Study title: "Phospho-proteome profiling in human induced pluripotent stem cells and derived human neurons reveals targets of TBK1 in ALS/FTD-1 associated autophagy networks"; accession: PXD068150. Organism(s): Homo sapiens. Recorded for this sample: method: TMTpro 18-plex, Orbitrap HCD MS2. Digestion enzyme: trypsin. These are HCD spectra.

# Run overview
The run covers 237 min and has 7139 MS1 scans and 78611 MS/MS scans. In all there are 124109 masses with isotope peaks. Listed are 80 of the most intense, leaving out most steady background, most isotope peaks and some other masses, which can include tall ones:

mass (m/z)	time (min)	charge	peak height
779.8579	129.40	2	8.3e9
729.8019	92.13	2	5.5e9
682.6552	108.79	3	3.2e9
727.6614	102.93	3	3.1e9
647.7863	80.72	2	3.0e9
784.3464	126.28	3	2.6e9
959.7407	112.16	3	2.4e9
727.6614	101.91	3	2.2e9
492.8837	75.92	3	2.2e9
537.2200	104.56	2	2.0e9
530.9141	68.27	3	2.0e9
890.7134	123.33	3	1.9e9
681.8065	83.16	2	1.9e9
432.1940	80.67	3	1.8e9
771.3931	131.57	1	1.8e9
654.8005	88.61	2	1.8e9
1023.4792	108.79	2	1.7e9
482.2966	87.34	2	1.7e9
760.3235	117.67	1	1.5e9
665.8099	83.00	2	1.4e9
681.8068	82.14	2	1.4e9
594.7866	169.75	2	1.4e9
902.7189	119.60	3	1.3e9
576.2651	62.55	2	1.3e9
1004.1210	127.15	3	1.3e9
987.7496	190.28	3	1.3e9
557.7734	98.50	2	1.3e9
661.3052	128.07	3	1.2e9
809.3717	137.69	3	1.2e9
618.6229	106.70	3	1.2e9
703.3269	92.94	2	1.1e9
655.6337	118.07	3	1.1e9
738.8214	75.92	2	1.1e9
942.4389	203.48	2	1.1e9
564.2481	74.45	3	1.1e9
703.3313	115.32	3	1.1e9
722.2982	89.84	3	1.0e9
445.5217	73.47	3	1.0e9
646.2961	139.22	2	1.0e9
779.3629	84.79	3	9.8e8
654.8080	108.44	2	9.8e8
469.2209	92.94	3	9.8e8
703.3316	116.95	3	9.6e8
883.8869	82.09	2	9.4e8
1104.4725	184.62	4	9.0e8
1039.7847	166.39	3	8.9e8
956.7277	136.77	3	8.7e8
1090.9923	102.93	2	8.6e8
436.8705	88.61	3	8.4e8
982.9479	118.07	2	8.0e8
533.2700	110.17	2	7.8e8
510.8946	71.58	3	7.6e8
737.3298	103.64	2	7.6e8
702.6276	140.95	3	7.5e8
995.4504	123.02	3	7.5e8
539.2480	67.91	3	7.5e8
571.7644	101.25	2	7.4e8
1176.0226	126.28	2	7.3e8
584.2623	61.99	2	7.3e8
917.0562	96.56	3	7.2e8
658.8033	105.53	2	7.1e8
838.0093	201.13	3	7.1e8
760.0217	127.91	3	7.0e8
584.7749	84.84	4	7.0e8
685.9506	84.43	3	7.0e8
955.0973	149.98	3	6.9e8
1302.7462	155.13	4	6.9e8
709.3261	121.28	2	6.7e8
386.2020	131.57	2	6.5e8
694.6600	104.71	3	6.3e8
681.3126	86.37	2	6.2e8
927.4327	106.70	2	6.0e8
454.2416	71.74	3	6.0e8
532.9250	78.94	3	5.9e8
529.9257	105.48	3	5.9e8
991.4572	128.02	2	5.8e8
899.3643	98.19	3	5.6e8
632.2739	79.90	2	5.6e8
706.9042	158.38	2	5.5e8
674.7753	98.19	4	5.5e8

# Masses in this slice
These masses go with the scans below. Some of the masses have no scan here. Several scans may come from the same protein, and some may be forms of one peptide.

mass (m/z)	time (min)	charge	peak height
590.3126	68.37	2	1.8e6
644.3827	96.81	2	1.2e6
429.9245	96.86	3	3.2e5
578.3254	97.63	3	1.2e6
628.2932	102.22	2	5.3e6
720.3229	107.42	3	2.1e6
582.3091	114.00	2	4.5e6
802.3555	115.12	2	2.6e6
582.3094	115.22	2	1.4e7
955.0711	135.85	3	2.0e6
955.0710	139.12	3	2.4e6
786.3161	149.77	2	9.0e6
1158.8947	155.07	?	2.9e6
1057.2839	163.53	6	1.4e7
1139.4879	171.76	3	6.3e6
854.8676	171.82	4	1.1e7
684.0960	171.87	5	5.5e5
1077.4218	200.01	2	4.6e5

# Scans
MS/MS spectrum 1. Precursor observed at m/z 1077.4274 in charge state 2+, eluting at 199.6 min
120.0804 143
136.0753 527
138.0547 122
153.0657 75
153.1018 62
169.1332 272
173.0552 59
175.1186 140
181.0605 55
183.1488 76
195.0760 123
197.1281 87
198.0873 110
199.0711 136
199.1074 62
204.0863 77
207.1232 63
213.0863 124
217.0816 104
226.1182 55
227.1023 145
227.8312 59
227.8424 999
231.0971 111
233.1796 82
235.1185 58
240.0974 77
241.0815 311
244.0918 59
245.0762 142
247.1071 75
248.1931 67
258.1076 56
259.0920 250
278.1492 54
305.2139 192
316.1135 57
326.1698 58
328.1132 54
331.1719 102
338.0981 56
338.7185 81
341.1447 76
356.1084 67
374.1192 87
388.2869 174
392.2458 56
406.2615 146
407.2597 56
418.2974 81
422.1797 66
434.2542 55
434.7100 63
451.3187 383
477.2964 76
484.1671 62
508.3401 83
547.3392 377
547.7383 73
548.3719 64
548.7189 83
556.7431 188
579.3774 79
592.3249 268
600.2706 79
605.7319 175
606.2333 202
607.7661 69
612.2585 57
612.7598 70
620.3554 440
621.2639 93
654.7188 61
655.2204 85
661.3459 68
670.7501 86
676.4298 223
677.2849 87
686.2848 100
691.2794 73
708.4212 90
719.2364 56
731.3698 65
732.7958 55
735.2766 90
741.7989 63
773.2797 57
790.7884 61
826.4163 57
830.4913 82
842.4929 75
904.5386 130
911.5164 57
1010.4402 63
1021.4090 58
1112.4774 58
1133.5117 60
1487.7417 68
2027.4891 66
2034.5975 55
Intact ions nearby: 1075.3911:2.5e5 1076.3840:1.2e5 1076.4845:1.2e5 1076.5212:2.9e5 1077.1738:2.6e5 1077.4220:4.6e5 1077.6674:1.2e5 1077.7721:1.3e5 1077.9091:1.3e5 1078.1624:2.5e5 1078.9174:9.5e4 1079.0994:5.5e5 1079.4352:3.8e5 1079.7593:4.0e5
Matched peaks: -
Peptide call: no confident match

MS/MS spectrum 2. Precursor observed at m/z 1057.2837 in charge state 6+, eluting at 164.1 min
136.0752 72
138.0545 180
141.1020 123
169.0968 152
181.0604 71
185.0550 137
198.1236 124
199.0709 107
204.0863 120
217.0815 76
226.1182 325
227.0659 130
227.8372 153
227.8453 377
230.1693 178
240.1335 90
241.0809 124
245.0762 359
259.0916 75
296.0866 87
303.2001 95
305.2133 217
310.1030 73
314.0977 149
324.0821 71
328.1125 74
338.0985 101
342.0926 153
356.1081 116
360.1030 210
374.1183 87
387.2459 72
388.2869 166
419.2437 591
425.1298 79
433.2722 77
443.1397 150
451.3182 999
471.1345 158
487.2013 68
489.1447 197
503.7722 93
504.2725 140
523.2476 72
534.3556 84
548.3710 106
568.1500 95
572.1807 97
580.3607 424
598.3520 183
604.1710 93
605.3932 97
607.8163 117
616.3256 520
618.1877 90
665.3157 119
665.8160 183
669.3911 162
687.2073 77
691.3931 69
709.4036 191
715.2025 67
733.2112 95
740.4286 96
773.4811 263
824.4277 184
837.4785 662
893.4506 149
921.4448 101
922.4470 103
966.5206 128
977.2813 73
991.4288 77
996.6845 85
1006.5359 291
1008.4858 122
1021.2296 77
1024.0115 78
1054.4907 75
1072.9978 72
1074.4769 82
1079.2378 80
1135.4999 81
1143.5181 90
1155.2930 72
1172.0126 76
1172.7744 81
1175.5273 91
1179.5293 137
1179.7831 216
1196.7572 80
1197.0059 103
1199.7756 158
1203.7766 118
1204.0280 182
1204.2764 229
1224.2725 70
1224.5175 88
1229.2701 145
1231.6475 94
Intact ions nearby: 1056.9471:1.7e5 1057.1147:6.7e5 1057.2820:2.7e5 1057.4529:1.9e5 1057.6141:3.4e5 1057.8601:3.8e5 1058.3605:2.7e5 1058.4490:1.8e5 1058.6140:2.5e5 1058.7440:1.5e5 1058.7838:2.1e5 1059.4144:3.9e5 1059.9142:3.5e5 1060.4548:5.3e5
Matched peaks: -
Peptide call: none found

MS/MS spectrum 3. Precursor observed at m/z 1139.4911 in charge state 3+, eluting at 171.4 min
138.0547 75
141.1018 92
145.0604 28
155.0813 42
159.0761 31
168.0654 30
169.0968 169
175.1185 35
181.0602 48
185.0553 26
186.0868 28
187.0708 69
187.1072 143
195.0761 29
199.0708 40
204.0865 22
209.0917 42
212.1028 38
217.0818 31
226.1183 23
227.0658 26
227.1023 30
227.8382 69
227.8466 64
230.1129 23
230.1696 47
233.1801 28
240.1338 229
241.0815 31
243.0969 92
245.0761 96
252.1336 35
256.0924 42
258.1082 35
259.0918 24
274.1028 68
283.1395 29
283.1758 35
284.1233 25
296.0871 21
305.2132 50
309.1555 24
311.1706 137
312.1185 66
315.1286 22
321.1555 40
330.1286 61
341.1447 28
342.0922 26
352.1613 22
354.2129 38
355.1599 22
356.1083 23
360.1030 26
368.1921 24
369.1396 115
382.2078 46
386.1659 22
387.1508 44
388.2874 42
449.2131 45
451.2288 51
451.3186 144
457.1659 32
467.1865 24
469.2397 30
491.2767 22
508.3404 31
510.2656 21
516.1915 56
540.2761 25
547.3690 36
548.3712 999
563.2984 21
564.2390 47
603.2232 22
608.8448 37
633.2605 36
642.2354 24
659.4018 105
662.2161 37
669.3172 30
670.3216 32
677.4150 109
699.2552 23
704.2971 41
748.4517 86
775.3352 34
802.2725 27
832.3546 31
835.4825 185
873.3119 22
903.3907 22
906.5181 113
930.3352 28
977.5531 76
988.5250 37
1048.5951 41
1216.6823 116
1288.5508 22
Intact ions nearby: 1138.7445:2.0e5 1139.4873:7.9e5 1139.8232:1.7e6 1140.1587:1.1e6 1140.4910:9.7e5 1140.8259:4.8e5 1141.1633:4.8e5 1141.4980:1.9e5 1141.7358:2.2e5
Matched peaks: 451.3186 (y1 +K[TMTpro]), 548.3712 (y2 +P), 677.4150 (y3 +E), 748.4517 (y4 +A), 835.4825 (y5 +S), 906.5181 (y6 +A), 977.5531 (y7 +A), 1048.5951 (y8 +A), 1216.6823 (y10 +PA), 608.8448 (y10 2+), 243.0969 (b2 +[Acetyl]-AE), 330.1286 (b3 +S), 387.1508 (b4 +G), 516.1915 (b5 +E), 603.2232 (b6 +S), 659.4018 (y3-H2O), 312.1185 (b3-H2O), 369.1396 (b4-H2O), 642.2354 (b7-H2O), 699.2552 (b8-H2O), 141.1018 (int(AP-CO)), 145.0604 (int(SG)), 155.0813 (int(GP)), 159.0761 (int(AS)), 169.0968 (int(AP)), 186.0868 (int(GAG)), 187.0708 (int(GE)), 199.0708 (int(ES-H2O)), 209.0917 (int(EP-H2O)), 212.1028 (int(GGP)), 217.0818 (int(ES)), 226.1183 (int(GAP)), 227.1023 (int(EP)), 230.1129 (int(AAS)), 240.1338 (int(APA)), 252.1336 (int(GPP)), 256.0924 (int(ESG-H2O)), 258.1082 (int(GAE)), 274.1028 (int(ESG)), 309.1555 (int(GGPP)), 311.1706 (int(APAA)), 315.1286 (int(GAEG)), 382.2078 (int(PAAAA)), 469.2397 (int(PAAAAS)), 662.2161 (int(PPGS[Phospho]QD)), 305.2132 (intact tag)
Peptide call: [Acetyl]-AESGESGGPPGS[Phospho]QDS[Phospho]AAGAEGAGAPAAAASAEPK[TMTpro], 70% / [Acetyl]-AESGES[Phospho]GGPPGSQDS[Phospho]AAGAEGAGAPAAAASAEPK[TMTpro], 10% / [Acetyl]-AESGES[Phospho]GGPPGS[Phospho]QDSAAGAEGAGAPAAAASAEPK[TMTpro], 5%
These differ only in where the modification sits.

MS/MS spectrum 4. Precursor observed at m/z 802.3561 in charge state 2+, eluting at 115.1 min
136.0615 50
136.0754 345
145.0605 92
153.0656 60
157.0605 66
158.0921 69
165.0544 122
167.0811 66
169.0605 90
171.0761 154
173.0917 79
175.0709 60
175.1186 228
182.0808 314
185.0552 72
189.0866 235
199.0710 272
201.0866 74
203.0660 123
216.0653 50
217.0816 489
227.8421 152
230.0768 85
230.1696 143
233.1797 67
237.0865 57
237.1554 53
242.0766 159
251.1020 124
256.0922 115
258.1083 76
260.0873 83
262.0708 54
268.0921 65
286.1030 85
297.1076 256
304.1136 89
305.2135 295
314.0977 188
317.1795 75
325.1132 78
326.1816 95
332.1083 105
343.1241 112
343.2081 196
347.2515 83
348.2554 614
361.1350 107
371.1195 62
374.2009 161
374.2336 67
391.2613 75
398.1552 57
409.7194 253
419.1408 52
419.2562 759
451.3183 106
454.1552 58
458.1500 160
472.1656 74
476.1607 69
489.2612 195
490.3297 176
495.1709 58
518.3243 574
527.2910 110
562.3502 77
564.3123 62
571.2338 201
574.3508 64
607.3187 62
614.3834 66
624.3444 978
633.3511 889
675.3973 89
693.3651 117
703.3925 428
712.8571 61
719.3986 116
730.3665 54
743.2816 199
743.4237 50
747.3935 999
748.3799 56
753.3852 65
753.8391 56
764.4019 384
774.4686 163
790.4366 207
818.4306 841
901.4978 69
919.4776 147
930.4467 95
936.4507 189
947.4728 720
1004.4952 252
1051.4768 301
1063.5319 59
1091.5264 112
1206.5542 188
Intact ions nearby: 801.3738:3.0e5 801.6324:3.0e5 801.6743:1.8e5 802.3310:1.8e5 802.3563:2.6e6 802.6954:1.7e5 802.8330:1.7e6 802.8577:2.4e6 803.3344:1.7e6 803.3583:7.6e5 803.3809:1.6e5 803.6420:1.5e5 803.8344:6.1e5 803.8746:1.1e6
Matched peaks: 182.0808 (y1 +Y), 297.1076 (y2 +D), 398.1552 (y3 +T), 419.2562 (b1 +[TMTpro]-N), 518.3243 (b2 +V), 633.3511 (b3 +D), 747.3935 (b4 +N), 818.4306 (b5 +A), 947.4728 (b6 +E), 1004.4952 (b7 +G), 1091.5264 (b8 +S), 1206.5542 (b9 +D), 495.1709 (y4-H2O), 730.3665 (b4-NH3), 930.4467 (b6-NH3), 391.2613 (a1), 490.3297 (a2), 719.3986 (a4), 790.4366 (a5), 919.4776 (a6), 1063.5319 (a8), 242.0766 (int(GSD-H2O)), 258.1083 (int(AEG)), 260.0873 (int(GSD)), 286.1030 (int(SDT-H2O)), 304.1136 (int(SDT)), 314.0977 (int(DTD-H2O)), 332.1083 (int(DTD)), 361.1350 (int(GSDT)), 419.1408 (int(SDTD)), 136.0754 (Y immonium), 305.2135 (intact tag)
Peptide call: [TMTpro]-NVDNAEGSDTDY, 99%

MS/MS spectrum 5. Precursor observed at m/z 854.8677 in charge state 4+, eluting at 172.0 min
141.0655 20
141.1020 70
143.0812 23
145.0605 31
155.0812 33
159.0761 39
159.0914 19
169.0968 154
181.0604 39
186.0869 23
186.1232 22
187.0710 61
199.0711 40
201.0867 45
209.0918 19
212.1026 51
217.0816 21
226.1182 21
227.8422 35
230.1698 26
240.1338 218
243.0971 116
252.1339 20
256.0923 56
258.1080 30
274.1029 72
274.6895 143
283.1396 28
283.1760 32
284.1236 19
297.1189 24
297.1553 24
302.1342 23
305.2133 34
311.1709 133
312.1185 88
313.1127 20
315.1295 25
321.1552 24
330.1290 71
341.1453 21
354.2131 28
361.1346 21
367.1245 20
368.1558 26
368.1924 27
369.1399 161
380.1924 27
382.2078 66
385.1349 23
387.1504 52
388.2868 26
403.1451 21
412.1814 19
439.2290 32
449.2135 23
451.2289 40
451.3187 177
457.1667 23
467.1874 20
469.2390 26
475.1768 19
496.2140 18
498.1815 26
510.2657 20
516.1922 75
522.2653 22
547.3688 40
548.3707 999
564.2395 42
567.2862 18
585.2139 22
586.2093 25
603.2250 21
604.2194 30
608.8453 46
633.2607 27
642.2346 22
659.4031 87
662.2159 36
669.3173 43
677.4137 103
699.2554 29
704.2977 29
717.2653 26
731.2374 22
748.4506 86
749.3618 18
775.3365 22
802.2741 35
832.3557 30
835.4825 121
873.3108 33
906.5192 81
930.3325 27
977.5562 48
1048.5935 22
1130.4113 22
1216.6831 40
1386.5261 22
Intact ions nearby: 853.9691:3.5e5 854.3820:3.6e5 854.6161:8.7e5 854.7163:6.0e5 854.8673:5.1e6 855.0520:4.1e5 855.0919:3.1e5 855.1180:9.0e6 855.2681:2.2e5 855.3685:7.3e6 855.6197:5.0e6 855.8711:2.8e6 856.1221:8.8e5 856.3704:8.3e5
Matched peaks: 451.3187 (y1 +K[TMTpro]), 548.3707 (y2 +P), 274.6895 (y2 2+), 677.4137 (y3 +E), 748.4506 (y4 +A), 835.4825 (y5 +S), 906.5192 (y6 +A), 977.5562 (y7 +A), 1048.5935 (y8 +A), 1216.6831 (y10 +PA), 608.8453 (y10 2+), 243.0971 (b2 +[Acetyl]-AE), 330.1290 (b3 +S), 387.1504 (b4 +G), 516.1922 (b5 +E), 603.2250 (b6 +S), 717.2653 (b8 +GG), 659.4031 (y3-H2O), 312.1185 (b3-H2O), 369.1399 (b4-H2O), 498.1815 (b5-H2O), 585.2139 (b6-H2O), 642.2346 (b7-H2O), 699.2554 (b8-H2O), 302.1342 (a3), 141.0655 (int(AS-H2O)), 141.1020 (int(AP-CO)), 143.0812 (int(AA)), 145.0605 (int(SG)), 155.0812 (int(GP)), 159.0761 (int(AS)), 169.0968 (int(AP)), 186.0869 (int(GAG)), 187.0710 (int(GE)), 199.0711 (int(ES-H2O)), 201.0867 (int(AE)), 212.1026 (int(GGP)), 217.0816 (int(ES)), 226.1182 (int(GAP)), 240.1338 (int(APA)), 252.1339 (int(GPP)), 256.0923 (int(ESG-H2O)), 258.1080 (int(GAE)), 274.1029 (int(ESG)), 297.1553 (int(AGAP)), 311.1709 (int(APAA)), 315.1295 (int(GAEG)), 361.1346 (int(SGES)), 382.2078 (int(PAAAA)), 403.1451 (int(ESGE)), 469.2390 (int(PAAAAS)), 662.2159 (int(PPGS[Phospho]QD)), 305.2133 (intact tag)
Peptide call: [Acetyl]-AESGESGGPPGS[Phospho]QDS[Phospho]AAGAEGAGAPAAAASAEPK[TMTpro], 90%

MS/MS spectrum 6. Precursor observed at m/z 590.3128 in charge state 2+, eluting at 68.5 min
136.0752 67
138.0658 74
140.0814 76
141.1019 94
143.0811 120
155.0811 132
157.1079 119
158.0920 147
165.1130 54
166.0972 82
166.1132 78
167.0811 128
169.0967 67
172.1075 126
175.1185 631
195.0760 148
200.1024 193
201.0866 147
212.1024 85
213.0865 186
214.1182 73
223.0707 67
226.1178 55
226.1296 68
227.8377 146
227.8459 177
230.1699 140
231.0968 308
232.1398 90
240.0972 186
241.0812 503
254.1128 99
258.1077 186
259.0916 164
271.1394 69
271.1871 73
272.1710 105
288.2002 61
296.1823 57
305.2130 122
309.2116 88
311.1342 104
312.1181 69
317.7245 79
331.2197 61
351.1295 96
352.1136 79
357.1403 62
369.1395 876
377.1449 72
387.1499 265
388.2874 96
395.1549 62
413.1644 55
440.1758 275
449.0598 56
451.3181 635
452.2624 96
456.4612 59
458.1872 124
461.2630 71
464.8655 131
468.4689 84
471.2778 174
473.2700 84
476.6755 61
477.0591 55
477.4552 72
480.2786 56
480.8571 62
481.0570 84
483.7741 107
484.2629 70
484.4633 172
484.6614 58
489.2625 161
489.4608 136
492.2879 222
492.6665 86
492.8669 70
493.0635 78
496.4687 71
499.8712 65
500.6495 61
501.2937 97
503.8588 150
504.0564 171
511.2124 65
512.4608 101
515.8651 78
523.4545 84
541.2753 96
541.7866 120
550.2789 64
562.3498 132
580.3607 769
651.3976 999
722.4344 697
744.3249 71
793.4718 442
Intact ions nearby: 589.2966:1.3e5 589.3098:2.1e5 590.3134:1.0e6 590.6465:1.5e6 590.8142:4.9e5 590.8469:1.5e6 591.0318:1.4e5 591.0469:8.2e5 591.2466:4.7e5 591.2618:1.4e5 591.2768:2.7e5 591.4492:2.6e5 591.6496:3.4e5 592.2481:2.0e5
Matched peaks: 451.3181 (y1 +K[TMTpro]), 580.3607 (y2 +E), 651.3976 (y3 +A), 722.4344 (y4 +A), 793.4718 (y5 +A), 259.0916 (b2 +EE), 387.1499 (b3 +Q), 458.1872 (b4 +A), 562.3498 (y2-H2O), 452.2624 (y6-H2O 2+), 241.0812 (b2-H2O), 369.1395 (b3-H2O), 440.1758 (b4-H2O), 511.2124 (b5-H2O), 231.0968 (a2), 143.0811 (int(AA)), 172.1075 (int(QA-CO)), 200.1024 (int(QA)), 201.0866 (int(AE)), 214.1182 (int(AAA)), 240.0972 (int(EQ-H2O)), 258.1077 (int(EQ)), 271.1394 (int(QAA)), 305.2130 (intact tag)
Peptide call: EEQAAAEK[TMTpro], 99%

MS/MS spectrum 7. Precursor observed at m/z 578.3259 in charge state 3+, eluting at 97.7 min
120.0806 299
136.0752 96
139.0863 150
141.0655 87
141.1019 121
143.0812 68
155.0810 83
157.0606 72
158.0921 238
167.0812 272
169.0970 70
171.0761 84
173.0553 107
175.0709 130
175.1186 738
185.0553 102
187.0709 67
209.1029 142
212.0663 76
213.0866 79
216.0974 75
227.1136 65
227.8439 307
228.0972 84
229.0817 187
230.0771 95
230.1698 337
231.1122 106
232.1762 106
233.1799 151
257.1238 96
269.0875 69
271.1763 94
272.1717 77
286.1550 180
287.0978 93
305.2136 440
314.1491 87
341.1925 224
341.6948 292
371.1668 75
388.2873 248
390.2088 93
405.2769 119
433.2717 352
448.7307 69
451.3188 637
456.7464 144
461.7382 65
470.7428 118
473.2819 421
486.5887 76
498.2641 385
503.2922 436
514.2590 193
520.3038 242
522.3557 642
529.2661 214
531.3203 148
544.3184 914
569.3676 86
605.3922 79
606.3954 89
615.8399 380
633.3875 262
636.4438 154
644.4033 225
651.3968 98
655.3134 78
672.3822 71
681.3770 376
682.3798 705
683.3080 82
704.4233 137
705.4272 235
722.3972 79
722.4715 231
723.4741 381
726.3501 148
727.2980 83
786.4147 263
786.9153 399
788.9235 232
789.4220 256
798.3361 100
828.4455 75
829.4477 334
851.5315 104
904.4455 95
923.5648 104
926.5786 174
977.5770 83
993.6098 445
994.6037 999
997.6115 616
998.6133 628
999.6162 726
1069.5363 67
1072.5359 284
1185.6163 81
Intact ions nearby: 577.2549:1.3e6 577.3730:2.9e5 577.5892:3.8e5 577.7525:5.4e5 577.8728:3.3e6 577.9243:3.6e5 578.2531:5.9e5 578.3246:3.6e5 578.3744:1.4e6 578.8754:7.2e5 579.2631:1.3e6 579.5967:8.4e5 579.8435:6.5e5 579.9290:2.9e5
Matched peaks: 175.1186 (y1 +R), 390.2088 (y3 +SQ), 503.2922 (y4 +I), 904.4455 (y8), 1072.5359 (y10 +PA), 1185.6163 (y11 +L), 615.8399 (b9 2+), 672.3822 (b10 2+ +I), 158.0921 (y1-NH3), 531.3203 (b2-NH3), 644.4033 (b3-NH3), 305.2136 (intact tag)
Peptide call: [TMTpro]-SRLPANTADISQR, 90%

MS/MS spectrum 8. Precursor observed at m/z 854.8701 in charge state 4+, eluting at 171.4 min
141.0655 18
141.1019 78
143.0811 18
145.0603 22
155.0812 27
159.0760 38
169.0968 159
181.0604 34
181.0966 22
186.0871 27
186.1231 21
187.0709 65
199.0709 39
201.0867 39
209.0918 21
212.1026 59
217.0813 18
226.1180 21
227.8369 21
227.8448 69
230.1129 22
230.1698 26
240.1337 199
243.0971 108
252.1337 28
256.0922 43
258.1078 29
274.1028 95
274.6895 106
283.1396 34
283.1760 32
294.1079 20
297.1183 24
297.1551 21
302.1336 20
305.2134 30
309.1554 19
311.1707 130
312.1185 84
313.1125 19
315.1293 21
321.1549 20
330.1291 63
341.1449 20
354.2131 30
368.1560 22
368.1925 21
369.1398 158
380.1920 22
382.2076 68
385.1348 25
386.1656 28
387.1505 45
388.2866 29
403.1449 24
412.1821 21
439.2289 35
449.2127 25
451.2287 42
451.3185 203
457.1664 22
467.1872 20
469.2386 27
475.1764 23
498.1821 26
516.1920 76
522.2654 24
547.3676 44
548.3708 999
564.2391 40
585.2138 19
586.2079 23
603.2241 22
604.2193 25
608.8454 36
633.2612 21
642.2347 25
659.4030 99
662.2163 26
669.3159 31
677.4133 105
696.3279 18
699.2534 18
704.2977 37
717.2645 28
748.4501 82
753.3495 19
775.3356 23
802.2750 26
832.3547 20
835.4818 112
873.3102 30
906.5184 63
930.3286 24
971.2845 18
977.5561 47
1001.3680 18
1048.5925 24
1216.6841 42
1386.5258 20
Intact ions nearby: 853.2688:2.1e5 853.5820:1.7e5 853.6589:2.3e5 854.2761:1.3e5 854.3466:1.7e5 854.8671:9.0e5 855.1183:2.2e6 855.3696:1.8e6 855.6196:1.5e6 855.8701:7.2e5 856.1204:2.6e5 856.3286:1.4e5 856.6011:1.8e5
The same precursor as scan 5. The peaks in common include that scan's y3, y4, y5, y6, y7, y8, y10 and y10 2+.
Matched peaks: 451.3185 (y1 +K[TMTpro]), 548.3708 (y2 +P), 274.6895 (y2 2+), 677.4133 (y3 +E), 748.4501 (y4 +A), 835.4818 (y5 +S), 906.5184 (y6 +A), 977.5561 (y7 +A), 1048.5925 (y8 +A), 1216.6841 (y10 +PA), 608.8454 (y10 2+), 243.0971 (b2 +[Acetyl]-AE), 330.1291 (b3 +S), 387.1505 (b4 +G), 516.1920 (b5 +E), 603.2241 (b6 +S), 717.2645 (b8 +GG), 659.4030 (y3-H2O), 312.1185 (b3-H2O), 369.1398 (b4-H2O), 498.1821 (b5-H2O), 585.2138 (b6-H2O), 642.2347 (b7-H2O), 699.2534 (b8-H2O), 302.1336 (a3), 141.0655 (int(AS-H2O)), 141.1019 (int(AP-CO)), 143.0811 (int(AA)), 145.0603 (int(SG)), 155.0812 (int(GP)), 159.0760 (int(AS)), 169.0968 (int(AP)), 186.0871 (int(GAG)), 187.0709 (int(GE)), 199.0709 (int(ES-H2O)), 201.0867 (int(AE)), 212.1026 (int(GGP)), 217.0813 (int(ES)), 226.1180 (int(GAP)), 230.1129 (int(AAS)), 240.1337 (int(APA)), 252.1337 (int(GPP)), 256.0922 (int(ESG-H2O)), 258.1078 (int(GAE)), 274.1028 (int(ESG)), 297.1551 (int(AGAP)), 309.1554 (int(GGPP)), 311.1707 (int(APAA)), 315.1293 (int(GAEG)), 382.2076 (int(PAAAA)), 403.1449 (int(ESGE)), 469.2386 (int(PAAAAS)), 662.2163 (int(PPGS[Phospho]QD)), 305.2134 (intact tag)
Peptide call: [Acetyl]-AESGESGGPPGS[Phospho]QDS[Phospho]AAGAEGAGAPAAAASAEPK[TMTpro], 90%

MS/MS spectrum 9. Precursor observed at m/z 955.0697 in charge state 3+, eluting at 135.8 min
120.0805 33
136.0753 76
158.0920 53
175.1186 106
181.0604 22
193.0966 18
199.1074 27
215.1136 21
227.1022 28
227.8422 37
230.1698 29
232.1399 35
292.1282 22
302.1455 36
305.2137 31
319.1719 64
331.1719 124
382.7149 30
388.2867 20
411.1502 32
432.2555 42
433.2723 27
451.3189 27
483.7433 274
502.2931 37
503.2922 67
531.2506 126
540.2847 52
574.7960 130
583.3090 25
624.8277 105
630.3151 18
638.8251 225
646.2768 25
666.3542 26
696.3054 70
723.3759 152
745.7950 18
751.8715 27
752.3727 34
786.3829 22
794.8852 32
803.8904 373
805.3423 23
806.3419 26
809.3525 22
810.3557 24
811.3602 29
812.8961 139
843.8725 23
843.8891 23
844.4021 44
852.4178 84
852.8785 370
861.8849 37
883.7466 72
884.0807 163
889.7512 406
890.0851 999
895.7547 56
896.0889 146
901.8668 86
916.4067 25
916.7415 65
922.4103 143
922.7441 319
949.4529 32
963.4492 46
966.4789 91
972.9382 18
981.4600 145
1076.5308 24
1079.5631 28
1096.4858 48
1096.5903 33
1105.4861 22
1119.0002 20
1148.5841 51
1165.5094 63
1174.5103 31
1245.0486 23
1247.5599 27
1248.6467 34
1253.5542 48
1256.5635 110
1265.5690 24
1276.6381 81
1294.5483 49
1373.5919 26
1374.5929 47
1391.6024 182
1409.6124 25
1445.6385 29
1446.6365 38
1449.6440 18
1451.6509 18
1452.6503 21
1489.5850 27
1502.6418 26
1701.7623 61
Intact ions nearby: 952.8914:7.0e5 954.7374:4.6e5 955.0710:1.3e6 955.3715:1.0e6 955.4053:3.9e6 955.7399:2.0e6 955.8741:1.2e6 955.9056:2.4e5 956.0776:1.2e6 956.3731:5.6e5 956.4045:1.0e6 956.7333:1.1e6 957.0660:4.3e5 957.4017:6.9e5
Matched peaks: 175.1186 (y1 +R), 232.1399 (y2 +G), 319.1719 (y3 +S), 432.2555 (y4 +L), 503.2922 (y5 +A), 666.3542 (y6 +Y), 723.3759 (y7 +G), 852.4178 (y8 +E), 981.4600 (y9 +E), 1096.4858 (y10 +D), 1489.5850 (y13 +PES[Phospho]), 382.7149 (b4 2+), 966.4789 (b6 +SD), 483.7433 (b6 2+), 1079.5631 (b7 +L), 540.2847 (b7 2+), 158.0920 (y1-NH3), 215.1136 (y2-NH3), 302.1455 (y3-NH3), 963.4492 (y9-H2O), 1165.5094 (y11-H3PO4), 1294.5483 (y12-H3PO4), 1391.6024 (y13-H3PO4), 696.3054 (y13-H3PO4 2+), 949.4529 (b6-NH3), 1148.5841 (b8-H3PO4), 574.7960 (b8-H3PO4 2+), 1276.6381 (b9-H3PO4), 638.8251 (b9-H3PO4 2+), 751.8715 (b11-H3PO4 2+), 922.4103 (precursor-H3PO4 3+), 292.1282 (int(GYA)), 136.0753 (Y immonium), 305.2137 (intact tag), 752.3727 (b11-H3PO4 2+ 13C), 922.7441 (precursor-H3PO4 3+ 13C)
Peptide call: [TMTpro]-SRSESDLS[Phospho]QPES[Phospho]DEEGYALSGR, 99%

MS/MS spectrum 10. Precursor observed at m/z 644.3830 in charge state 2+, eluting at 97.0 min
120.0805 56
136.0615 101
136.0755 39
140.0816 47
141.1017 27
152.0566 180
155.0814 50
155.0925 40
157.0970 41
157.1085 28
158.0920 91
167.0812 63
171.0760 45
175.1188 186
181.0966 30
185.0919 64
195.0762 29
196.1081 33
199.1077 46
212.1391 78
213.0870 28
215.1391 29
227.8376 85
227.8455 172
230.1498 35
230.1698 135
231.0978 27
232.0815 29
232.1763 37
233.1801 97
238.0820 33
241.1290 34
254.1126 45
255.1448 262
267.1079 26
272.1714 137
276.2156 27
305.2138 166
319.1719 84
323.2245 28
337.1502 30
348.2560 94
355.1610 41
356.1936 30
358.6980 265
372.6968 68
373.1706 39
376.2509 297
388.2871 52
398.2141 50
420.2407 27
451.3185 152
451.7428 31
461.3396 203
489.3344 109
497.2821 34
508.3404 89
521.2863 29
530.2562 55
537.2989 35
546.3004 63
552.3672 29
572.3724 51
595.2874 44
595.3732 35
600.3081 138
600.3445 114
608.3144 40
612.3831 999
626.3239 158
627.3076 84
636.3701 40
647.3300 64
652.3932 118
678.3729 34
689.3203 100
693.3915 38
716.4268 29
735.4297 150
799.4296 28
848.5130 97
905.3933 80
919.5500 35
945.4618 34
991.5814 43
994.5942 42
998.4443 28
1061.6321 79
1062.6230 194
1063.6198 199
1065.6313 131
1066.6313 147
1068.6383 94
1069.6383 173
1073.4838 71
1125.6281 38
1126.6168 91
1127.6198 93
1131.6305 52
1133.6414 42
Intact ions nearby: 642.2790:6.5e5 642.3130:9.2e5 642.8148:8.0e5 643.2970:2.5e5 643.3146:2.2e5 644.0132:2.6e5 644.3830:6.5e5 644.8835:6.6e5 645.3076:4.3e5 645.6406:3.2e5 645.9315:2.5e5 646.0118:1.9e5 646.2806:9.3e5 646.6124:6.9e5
Matched peaks: 451.3185 (y1 +K[TMTpro]), 508.3404 (y2 +G), 595.3732 (y3 +S), 652.3932 (y4 +G), 799.4296 (y5 +M[Oxidation]), 376.2509 (b1 +[TMTpro]-A), 489.3344 (b2 +I), 636.3701 (b3 +M[Oxidation]), 693.3915 (b4 +G), 735.4297 (y5-CH4SO), 848.5130 (y6-CH4SO), 572.3724 (b3-CH4SO), 716.4268 (b5-CH4SO), 348.2560 (a1), 461.3396 (a2), 612.3831 (precursor-CH4SO 2+), 305.2138 (intact tag)
Peptide call: [TMTpro]-AIM[Oxidation]GSGK[TMTpro], 90%

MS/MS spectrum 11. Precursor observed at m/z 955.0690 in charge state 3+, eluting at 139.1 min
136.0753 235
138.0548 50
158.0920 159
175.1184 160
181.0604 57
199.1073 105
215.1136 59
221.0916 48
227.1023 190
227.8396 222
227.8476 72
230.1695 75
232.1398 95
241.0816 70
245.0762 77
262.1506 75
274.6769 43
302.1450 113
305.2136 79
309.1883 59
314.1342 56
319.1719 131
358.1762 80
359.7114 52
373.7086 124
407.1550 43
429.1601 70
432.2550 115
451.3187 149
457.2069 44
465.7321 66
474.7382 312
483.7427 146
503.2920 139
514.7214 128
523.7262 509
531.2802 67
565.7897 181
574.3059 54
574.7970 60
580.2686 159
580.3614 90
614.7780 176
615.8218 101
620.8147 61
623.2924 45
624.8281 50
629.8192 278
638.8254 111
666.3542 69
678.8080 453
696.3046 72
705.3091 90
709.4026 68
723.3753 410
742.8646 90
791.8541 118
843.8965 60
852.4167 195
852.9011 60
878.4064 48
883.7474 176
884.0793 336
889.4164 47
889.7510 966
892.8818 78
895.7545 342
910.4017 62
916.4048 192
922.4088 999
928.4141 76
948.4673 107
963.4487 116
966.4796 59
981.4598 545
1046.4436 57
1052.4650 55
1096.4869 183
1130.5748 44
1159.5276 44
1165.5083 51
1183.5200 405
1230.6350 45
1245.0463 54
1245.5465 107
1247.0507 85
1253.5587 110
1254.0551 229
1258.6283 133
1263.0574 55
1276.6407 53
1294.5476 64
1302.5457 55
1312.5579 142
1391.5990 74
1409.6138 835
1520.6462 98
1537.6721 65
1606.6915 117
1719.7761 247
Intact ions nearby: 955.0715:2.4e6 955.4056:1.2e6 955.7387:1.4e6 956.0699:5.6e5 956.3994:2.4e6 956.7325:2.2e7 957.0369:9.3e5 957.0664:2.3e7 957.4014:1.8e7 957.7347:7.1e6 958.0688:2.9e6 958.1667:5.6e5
The same precursor as scan 9, but 3 min later. A modification may sit on another residue here, which would move the fragments between the two sites. Recurring here: that scan's y3, y4, y5, y6, y7, y8, y9 and y10.
Matched peaks: 175.1184 (y1 +R), 232.1398 (y2 +G), 319.1719 (y3 +S), 432.2550 (y4 +L), 503.2920 (y5 +A), 666.3542 (y6 +Y), 723.3753 (y7 +G), 852.4167 (y8 +E), 981.4598 (y9 +E), 1096.4869 (y10 +D), 1183.5200 (y11 +S), 1312.5579 (y12 +E), 1409.6138 (y13 +P), 705.3091 (y13 2+), 1537.6721 (y14 +Q), 274.6769 (b2 2+ +[TMTpro]-SR), 358.1762 (b3 2+ +S[Phospho]), 1046.4436 (b6 +ESD), 523.7262 (b6 2+), 1159.5276 (b7 +L), 580.2686 (b7 2+), 158.0920 (y1-NH3), 215.1136 (y2-NH3), 302.1450 (y3-NH3), 963.4487 (y9-H2O), 1165.5083 (y11-H2O), 1294.5476 (y12-H2O), 1391.5990 (y13-H2O), 696.3046 (y13-H2O 2+), 1520.6462 (y14-NH3), 1606.6915 (y15-H3PO4), 1719.7761 (y16-H3PO4), 309.1883 (b3-H3PO4 2+), 373.7086 (b4-H3PO4 2+), 457.2069 (b5-H2O 2+), 948.4673 (b6-H3PO4), 474.7382 (b6-H3PO4 2+), 514.7214 (b6-H2O 2+), 531.2802 (b7-H3PO4 2+), 614.7780 (b8-H3PO4 2+), 678.8080 (b9-H3PO4 2+), 791.8541 (b11-H3PO4 2+), 892.8818 (b13-H3PO4 2+), 922.4088 (precursor-H3PO4 3+), 199.1073 (int(PE-CO)), 221.0916 (int(GY)), 227.1023 (int(PE)), 245.0762 (int(DE)), 314.1342 (int(PES)), 429.1601 (int(PESD)), 136.0753 (Y immonium), 305.2136 (intact tag)
Peptide call: [TMTpro]-SRS[Phospho]ESDLS[Phospho]QPESDEEGYALSGR, 65% / [TMTpro]-S[Phospho]RSESDLS[Phospho]QPESDEEGYALSGR, 30%
These differ only in where the modification sits.

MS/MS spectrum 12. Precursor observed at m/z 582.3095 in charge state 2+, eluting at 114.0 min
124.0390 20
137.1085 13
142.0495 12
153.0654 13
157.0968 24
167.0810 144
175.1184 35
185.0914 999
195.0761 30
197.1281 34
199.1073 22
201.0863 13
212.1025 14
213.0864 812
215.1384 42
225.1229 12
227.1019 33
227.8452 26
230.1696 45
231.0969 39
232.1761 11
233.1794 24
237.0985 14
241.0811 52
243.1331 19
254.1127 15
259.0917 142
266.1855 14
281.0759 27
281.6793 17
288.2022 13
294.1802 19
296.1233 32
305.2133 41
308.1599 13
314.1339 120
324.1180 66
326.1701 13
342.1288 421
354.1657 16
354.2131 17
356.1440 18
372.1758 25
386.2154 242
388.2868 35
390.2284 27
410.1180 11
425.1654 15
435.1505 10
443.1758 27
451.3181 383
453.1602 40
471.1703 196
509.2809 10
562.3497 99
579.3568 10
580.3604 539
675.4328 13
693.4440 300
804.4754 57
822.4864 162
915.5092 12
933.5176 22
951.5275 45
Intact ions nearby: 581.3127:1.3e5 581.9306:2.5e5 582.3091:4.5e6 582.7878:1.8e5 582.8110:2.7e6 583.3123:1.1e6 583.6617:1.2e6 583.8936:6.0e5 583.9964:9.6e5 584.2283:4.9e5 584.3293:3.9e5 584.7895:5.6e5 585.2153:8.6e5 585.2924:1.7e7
Matched peaks: 451.3181 (y1 +K[TMTpro]), 580.3604 (y2 +E), 693.4440 (y3 +I), 822.4864 (y4 +E), 951.5275 (y5 +E), 213.0864 (b2 +DP), 342.1288 (b3 +E), 471.1703 (b4 +E), 562.3497 (y2-H2O), 675.4328 (y3-H2O), 804.4754 (y4-H2O), 933.5176 (y5-H2O), 195.0761 (b2-H2O), 324.1180 (b3-H2O), 453.1602 (b4-H2O), 185.0914 (a2), 314.1339 (a3), 443.1758 (a4), 199.1073 (int(PE-CO)), 215.1384 (int(EI-CO)), 225.1229 (int(EI-H2O)), 227.1019 (int(PE)), 231.0969 (int(EE-CO)), 241.0811 (int(EE-H2O)), 243.1331 (int(EI)), 259.0917 (int(EE)), 354.1657 (int(EEI-H2O)), 356.1440 (int(PEE)), 372.1758 (int(EEI)), 305.2133 (intact tag)
Peptide call: DPEEIEK[TMTpro], 90% / DPEELEK[TMTpro], 5%
These differ only by I and L, which have the same mass.

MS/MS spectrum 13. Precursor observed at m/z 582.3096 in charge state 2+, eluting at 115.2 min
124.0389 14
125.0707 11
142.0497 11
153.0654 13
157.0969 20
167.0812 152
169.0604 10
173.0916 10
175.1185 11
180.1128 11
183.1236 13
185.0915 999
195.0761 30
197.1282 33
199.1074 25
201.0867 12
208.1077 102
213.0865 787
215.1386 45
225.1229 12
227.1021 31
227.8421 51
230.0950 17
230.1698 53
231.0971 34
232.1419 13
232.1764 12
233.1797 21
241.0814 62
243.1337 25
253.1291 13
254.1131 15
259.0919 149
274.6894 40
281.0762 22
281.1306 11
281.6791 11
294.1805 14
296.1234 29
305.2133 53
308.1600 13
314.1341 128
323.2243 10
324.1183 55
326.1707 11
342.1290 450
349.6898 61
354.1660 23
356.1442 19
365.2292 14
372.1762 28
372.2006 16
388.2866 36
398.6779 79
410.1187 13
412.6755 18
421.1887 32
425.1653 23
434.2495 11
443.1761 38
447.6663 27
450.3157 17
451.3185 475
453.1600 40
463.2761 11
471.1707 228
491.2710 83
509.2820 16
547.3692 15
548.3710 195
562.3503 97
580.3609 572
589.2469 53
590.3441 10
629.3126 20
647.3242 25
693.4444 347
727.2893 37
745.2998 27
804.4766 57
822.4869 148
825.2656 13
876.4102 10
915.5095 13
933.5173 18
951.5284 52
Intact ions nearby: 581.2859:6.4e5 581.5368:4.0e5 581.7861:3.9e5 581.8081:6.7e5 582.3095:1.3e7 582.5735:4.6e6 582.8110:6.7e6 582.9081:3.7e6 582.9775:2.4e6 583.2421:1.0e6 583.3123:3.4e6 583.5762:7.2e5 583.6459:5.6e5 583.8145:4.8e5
The same precursor as scan 12. Shared peaks include scan 12's b2, b3, b4, y1, y2, y3, y4 and y5.
Matched peaks: 451.3185 (y1 +K[TMTpro]), 580.3609 (y2 +E), 693.4444 (y3 +I), 822.4869 (y4 +E), 951.5284 (y5 +E), 213.0865 (b2 +DP), 342.1290 (b3 +E), 471.1707 (b4 +E), 562.3503 (y2-H2O), 804.4766 (y4-H2O), 933.5173 (y5-H2O), 195.0761 (b2-H2O), 324.1183 (b3-H2O), 453.1600 (b4-H2O), 185.0915 (a2), 314.1341 (a3), 443.1761 (a4), 199.1074 (int(PE-CO)), 215.1386 (int(EI-CO)), 225.1229 (int(EI-H2O)), 227.1021 (int(PE)), 231.0971 (int(EE-CO)), 241.0814 (int(EE-H2O)), 243.1337 (int(EI)), 259.0919 (int(EE)), 354.1660 (int(EEI-H2O)), 356.1442 (int(PEE)), 372.1762 (int(EEI)), 305.2133 (intact tag)
Peptide call: DPEEIEK[TMTpro], 90% / DPEELEK[TMTpro], 5%
These differ only by I and L, which have the same mass.

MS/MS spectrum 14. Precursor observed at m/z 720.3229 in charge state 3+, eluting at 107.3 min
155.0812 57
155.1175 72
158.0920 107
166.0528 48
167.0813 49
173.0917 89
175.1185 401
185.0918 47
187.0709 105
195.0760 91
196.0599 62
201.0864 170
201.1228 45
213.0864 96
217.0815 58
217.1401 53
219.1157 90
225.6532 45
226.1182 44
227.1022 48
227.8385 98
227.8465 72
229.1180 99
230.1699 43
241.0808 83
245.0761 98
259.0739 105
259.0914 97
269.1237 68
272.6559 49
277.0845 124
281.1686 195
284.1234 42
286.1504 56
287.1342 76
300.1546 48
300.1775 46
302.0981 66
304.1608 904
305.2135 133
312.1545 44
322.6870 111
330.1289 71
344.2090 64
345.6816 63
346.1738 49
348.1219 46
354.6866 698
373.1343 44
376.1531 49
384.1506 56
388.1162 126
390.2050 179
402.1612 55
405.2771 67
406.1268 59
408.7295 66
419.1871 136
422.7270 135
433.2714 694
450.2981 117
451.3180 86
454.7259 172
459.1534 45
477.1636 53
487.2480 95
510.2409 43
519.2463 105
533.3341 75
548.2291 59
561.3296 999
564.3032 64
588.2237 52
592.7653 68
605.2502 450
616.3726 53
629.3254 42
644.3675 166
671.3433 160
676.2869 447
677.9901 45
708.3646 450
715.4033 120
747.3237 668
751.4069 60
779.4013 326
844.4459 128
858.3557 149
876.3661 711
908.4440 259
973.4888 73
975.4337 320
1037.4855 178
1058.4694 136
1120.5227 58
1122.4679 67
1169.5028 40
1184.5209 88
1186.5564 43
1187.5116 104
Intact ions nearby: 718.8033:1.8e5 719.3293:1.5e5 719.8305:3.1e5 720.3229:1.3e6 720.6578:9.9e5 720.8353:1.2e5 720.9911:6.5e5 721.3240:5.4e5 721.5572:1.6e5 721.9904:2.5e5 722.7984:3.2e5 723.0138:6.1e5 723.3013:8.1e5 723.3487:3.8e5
Matched peaks: 175.1185 (y1 +R), 304.1608 (y2 +E), 419.1871 (y3 +D), 548.2291 (y4 +E), 605.2502 (y5 +G), 676.2869 (y6 +A), 747.3237 (y7 +A), 876.3661 (y8 +E), 975.4337 (y9 +V), 1122.4679 (y10 +M[Oxidation]), 433.2714 (b1 +[TMTpro]-Q), 561.3296 (b2 +Q), 708.3646 (b3 +M[Oxidation]), 779.4013 (b4 +A), 908.4440 (b5 +E), 1037.4855 (b6 +E), 1184.5209 (b7 +M[Oxidation]), 158.0920 (y1-NH3), 286.1504 (y2-H2O), 287.1342 (y2-NH3), 402.1612 (y3-NH3), 588.2237 (y5-NH3), 858.3557 (y8-H2O), 1058.4694 (y10-CH4SO), 1187.5116 (y11-CH4SO), 644.3675 (b3-CH4SO), 715.4033 (b4-CH4SO), 844.4459 (b5-CH4SO), 973.4888 (b6-CH4SO), 1120.5227 (b7-CH4SO), 405.2771 (a1), 533.3341 (a2), 751.4069 (a4), 173.0917 (int(AE-CO)), 187.0709 (int(GE)), 201.0864 (int(AE)), 201.1228 (int(VE-CO)), 217.0815 (int(ED-CO)), 229.1180 (int(VE)), 241.0808 (int(EE-H2O)), 245.0761 (int(ED)), 259.0739 (int(EM[Oxidation]-H2O)), 259.0914 (int(EE)), 277.0845 (int(EM[Oxidation])), 300.1546 (int(VEA)), 302.0981 (int(GED)), 330.1289 (int(AEE)), 348.1219 (int(M[Oxidation]AE)), 373.1343 (int(AGED)), 376.1531 (int(EM[Oxidation]V)), 388.1162 (int(EEM[Oxidation]-H2O)), 406.1268 (int(EEM[Oxidation])), 477.1636 (int(M[Oxidation]AEE)), 305.2135 (intact tag)
Peptide call: [TMTpro]-QQM[Oxidation]AEEM[Oxidation]VEAAGEDER, 99%

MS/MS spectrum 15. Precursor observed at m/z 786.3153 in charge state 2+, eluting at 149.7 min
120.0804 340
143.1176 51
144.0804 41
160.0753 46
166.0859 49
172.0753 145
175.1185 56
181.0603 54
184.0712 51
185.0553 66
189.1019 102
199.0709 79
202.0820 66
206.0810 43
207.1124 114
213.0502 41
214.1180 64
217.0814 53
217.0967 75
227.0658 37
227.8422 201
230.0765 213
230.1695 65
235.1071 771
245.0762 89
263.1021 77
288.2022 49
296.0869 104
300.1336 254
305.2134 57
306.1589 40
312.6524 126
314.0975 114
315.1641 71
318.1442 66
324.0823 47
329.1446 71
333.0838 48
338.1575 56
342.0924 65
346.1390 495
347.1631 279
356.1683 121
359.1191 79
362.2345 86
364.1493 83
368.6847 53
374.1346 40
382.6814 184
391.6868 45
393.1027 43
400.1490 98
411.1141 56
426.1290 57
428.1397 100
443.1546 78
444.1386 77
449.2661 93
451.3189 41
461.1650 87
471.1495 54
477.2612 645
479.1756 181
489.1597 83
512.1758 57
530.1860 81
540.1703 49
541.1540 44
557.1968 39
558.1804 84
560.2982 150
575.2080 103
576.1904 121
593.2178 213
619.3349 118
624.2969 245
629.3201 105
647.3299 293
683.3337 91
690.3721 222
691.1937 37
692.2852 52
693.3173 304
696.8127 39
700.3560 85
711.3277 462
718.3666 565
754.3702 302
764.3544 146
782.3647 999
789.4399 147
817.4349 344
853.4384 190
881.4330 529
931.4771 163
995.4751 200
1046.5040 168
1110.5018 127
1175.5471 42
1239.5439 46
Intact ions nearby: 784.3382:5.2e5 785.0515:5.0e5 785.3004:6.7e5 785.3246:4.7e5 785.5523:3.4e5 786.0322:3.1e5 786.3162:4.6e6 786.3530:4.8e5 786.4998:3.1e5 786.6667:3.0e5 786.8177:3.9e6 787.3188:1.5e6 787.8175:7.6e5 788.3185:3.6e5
Matched peaks: 166.0859 (y1 +F), 333.0838 (y2 +S[Phospho]), 691.1937 (y5 +NDE), 362.2345 (b1 +[TMTpro]-G), 477.2612 (b2 +D), 624.2969 (b3 +M[Oxidation]), 711.3277 (b4 +S), 782.3647 (b5 +A), 881.4330 (b6 +V), 995.4751 (b7 +N), 1110.5018 (b8 +D), 1239.5439 (b9 +E), 235.1071 (y2-H3PO4), 364.1493 (y3-H3PO4), 479.1756 (y4-H3PO4), 593.2178 (y5-H3PO4), 692.2852 (y6-H3PO4), 560.2982 (b3-CH4SO), 647.3299 (b4-CH4SO), 693.3173 (b4-H2O), 718.3666 (b5-CH4SO), 764.3544 (b5-H2O), 817.4349 (b6-CH4SO), 931.4771 (b7-CH4SO), 1046.5040 (b8-CH4SO), 1175.5471 (b9-CH4SO), 449.2661 (a2), 683.3337 (a4), 754.3702 (a5), 853.4384 (a6), 329.1446 (int(VND)), 359.1191 (int(NDE)), 120.0804 (F immonium), 305.2134 (intact tag)
Peptide call: [TMTpro]-GDM[Oxidation]SAVNDES[Phospho]F, 99%

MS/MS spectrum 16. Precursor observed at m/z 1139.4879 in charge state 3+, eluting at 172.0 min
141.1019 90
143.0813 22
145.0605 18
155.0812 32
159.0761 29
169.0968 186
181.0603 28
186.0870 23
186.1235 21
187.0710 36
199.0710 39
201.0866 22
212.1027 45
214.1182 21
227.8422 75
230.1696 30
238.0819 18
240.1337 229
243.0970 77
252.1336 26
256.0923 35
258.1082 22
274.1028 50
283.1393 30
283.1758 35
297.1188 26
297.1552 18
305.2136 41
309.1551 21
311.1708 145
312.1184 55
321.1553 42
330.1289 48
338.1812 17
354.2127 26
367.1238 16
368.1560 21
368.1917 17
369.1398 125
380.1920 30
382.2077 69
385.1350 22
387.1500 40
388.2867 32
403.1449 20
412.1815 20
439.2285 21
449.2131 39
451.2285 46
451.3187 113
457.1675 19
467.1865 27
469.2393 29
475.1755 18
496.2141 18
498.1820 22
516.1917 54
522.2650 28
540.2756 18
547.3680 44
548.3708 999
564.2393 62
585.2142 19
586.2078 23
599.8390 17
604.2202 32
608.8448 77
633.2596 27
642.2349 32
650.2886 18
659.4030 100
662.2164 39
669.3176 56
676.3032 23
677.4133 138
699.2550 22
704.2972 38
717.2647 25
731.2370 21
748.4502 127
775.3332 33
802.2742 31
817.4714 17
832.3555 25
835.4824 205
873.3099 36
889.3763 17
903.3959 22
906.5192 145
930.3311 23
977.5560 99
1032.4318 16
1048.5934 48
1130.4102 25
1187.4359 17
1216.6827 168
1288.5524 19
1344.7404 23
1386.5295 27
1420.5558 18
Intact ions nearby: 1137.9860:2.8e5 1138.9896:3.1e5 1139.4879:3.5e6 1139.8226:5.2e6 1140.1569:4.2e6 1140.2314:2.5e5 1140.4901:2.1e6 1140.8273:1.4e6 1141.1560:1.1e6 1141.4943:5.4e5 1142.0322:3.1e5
The same neutral mass as scan 5, in a different charge state and at about the same time. Shared peaks include scan 5's y3, y4, y5, y6, y7, y8, y10 and y10 2+.
Matched peaks: 451.3187 (y1 +K[TMTpro]), 548.3708 (y2 +P), 677.4133 (y3 +E), 748.4502 (y4 +A), 835.4824 (y5 +S), 906.5192 (y6 +A), 977.5560 (y7 +A), 1048.5934 (y8 +A), 1216.6827 (y10 +PA), 608.8448 (y10 2+), 1344.7404 (y12 +GA), 243.0970 (b2 +[Acetyl]-AE), 330.1289 (b3 +S), 387.1500 (b4 +G), 516.1917 (b5 +E), 717.2647 (b8 +SGG), 659.4030 (y3-H2O), 817.4714 (y5-H2O), 599.8390 (y10-H2O 2+), 312.1184 (b3-H2O), 369.1398 (b4-H2O), 498.1820 (b5-H2O), 585.2142 (b6-H2O), 642.2349 (b7-H2O), 699.2550 (b8-H2O), 141.1019 (int(AP-CO)), 143.0813 (int(AA)), 145.0605 (int(SG)), 155.0812 (int(GP)), 159.0761 (int(AS)), 169.0968 (int(AP)), 186.0870 (int(GAG)), 187.0710 (int(GE)), 201.0866 (int(AE)), 212.1027 (int(GGP)), 214.1182 (int(AAA)), 240.1337 (int(APA)), 252.1336 (int(GPP)), 256.0923 (int(ESG-H2O)), 258.1082 (int(GAE)), 274.1028 (int(ESG)), 297.1552 (int(AGAP)), 309.1551 (int(GGPP)), 311.1708 (int(APAA)), 382.2077 (int(PAAAA)), 403.1449 (int(ESGE)), 469.2393 (int(PAAAAS)), 662.2164 (int(PPGS[Phospho]QD)), 305.2136 (intact tag)
Peptide call: [Acetyl]-AESGESGGPPGS[Phospho]QDS[Phospho]AAGAEGAGAPAAAASAEPK[TMTpro], 80% / [Acetyl]-AESGES[Phospho]GGPPGSQDS[Phospho]AAGAEGAGAPAAAASAEPK[TMTpro], 5%
These differ only in where the modification sits.

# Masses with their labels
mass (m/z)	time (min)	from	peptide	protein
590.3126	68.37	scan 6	EEQAAAEK[TMTpro]	RPSA2 (or a close relative)
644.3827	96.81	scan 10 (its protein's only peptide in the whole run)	[TMTpro]-AIM[Oxidation]GSGK[TMTpro]	SMS (rests on one peptide)
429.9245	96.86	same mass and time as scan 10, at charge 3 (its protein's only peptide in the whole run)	[TMTpro]-AIM[Oxidation]GSGK[TMTpro]	SMS (rests on one peptide)
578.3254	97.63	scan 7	[TMTpro]-SRLPANTADISQR	HERC1
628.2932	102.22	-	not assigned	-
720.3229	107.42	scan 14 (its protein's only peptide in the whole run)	[TMTpro]-QQM[Oxidation]AEEM[Oxidation]VEAAGEDER	SF3B3 (rests on one peptide)
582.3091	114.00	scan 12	DPEEIEK[TMTpro]	RPSA2 (or a close relative)
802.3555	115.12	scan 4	[TMTpro]-NVDNAEGSDTDY	HERC1
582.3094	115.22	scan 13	DPEEIEK[TMTpro]	RPSA2 (or a close relative)
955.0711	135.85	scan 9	[TMTpro]-SRSESDLS[Phospho]QPES[Phospho]DEEGYALSGR	HERC1
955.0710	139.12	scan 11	[TMTpro]-SRS[Phospho]ESDLS[Phospho]QPESDEEGYALSGR (site uncertain)	HERC1
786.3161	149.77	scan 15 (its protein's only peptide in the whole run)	[TMTpro]-GDM[Oxidation]SAVNDES[Phospho]F	RYBP (rests on one peptide)
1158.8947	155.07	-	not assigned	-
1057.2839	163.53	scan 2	not assigned	-
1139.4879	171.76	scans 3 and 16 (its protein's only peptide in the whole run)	[Acetyl]-AESGESGGPPGS[Phospho]QDS[Phospho]AAGAEGAGAPAAAASAEPK[TMTpro] (site uncertain)	UBQLN1 (rests on one peptide)
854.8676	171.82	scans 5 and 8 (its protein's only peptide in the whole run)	[Acetyl]-AESGESGGPPGS[Phospho]QDS[Phospho]AAGAEGAGAPAAAASAEPK[TMTpro]	UBQLN1 (rests on one peptide)
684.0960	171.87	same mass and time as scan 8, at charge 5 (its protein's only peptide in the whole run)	[Acetyl]-AESGESGGPPGS[Phospho]QDS[Phospho]AAGAEGAGAPAAAASAEPK[TMTpro]	UBQLN1 (rests on one peptide)
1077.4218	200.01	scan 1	not assigned	-

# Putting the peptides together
- Scans 4, 7, 9 and 11: 3 peptides of Probable E3 ubiquitin-protein ligase HERC1 (HERC1, Q15751). These scans cover residues 1510-1531, 4780-4792 and 4850-4861 of its 4861 residues.
- Scans 6, 12 and 13: 2 peptides of Small ribosomal subunit protein uS2B (RPSA2, A0A8I5KQE6). These scans cover residues 206-220 of its 295 residues. Each could also come from a close relative.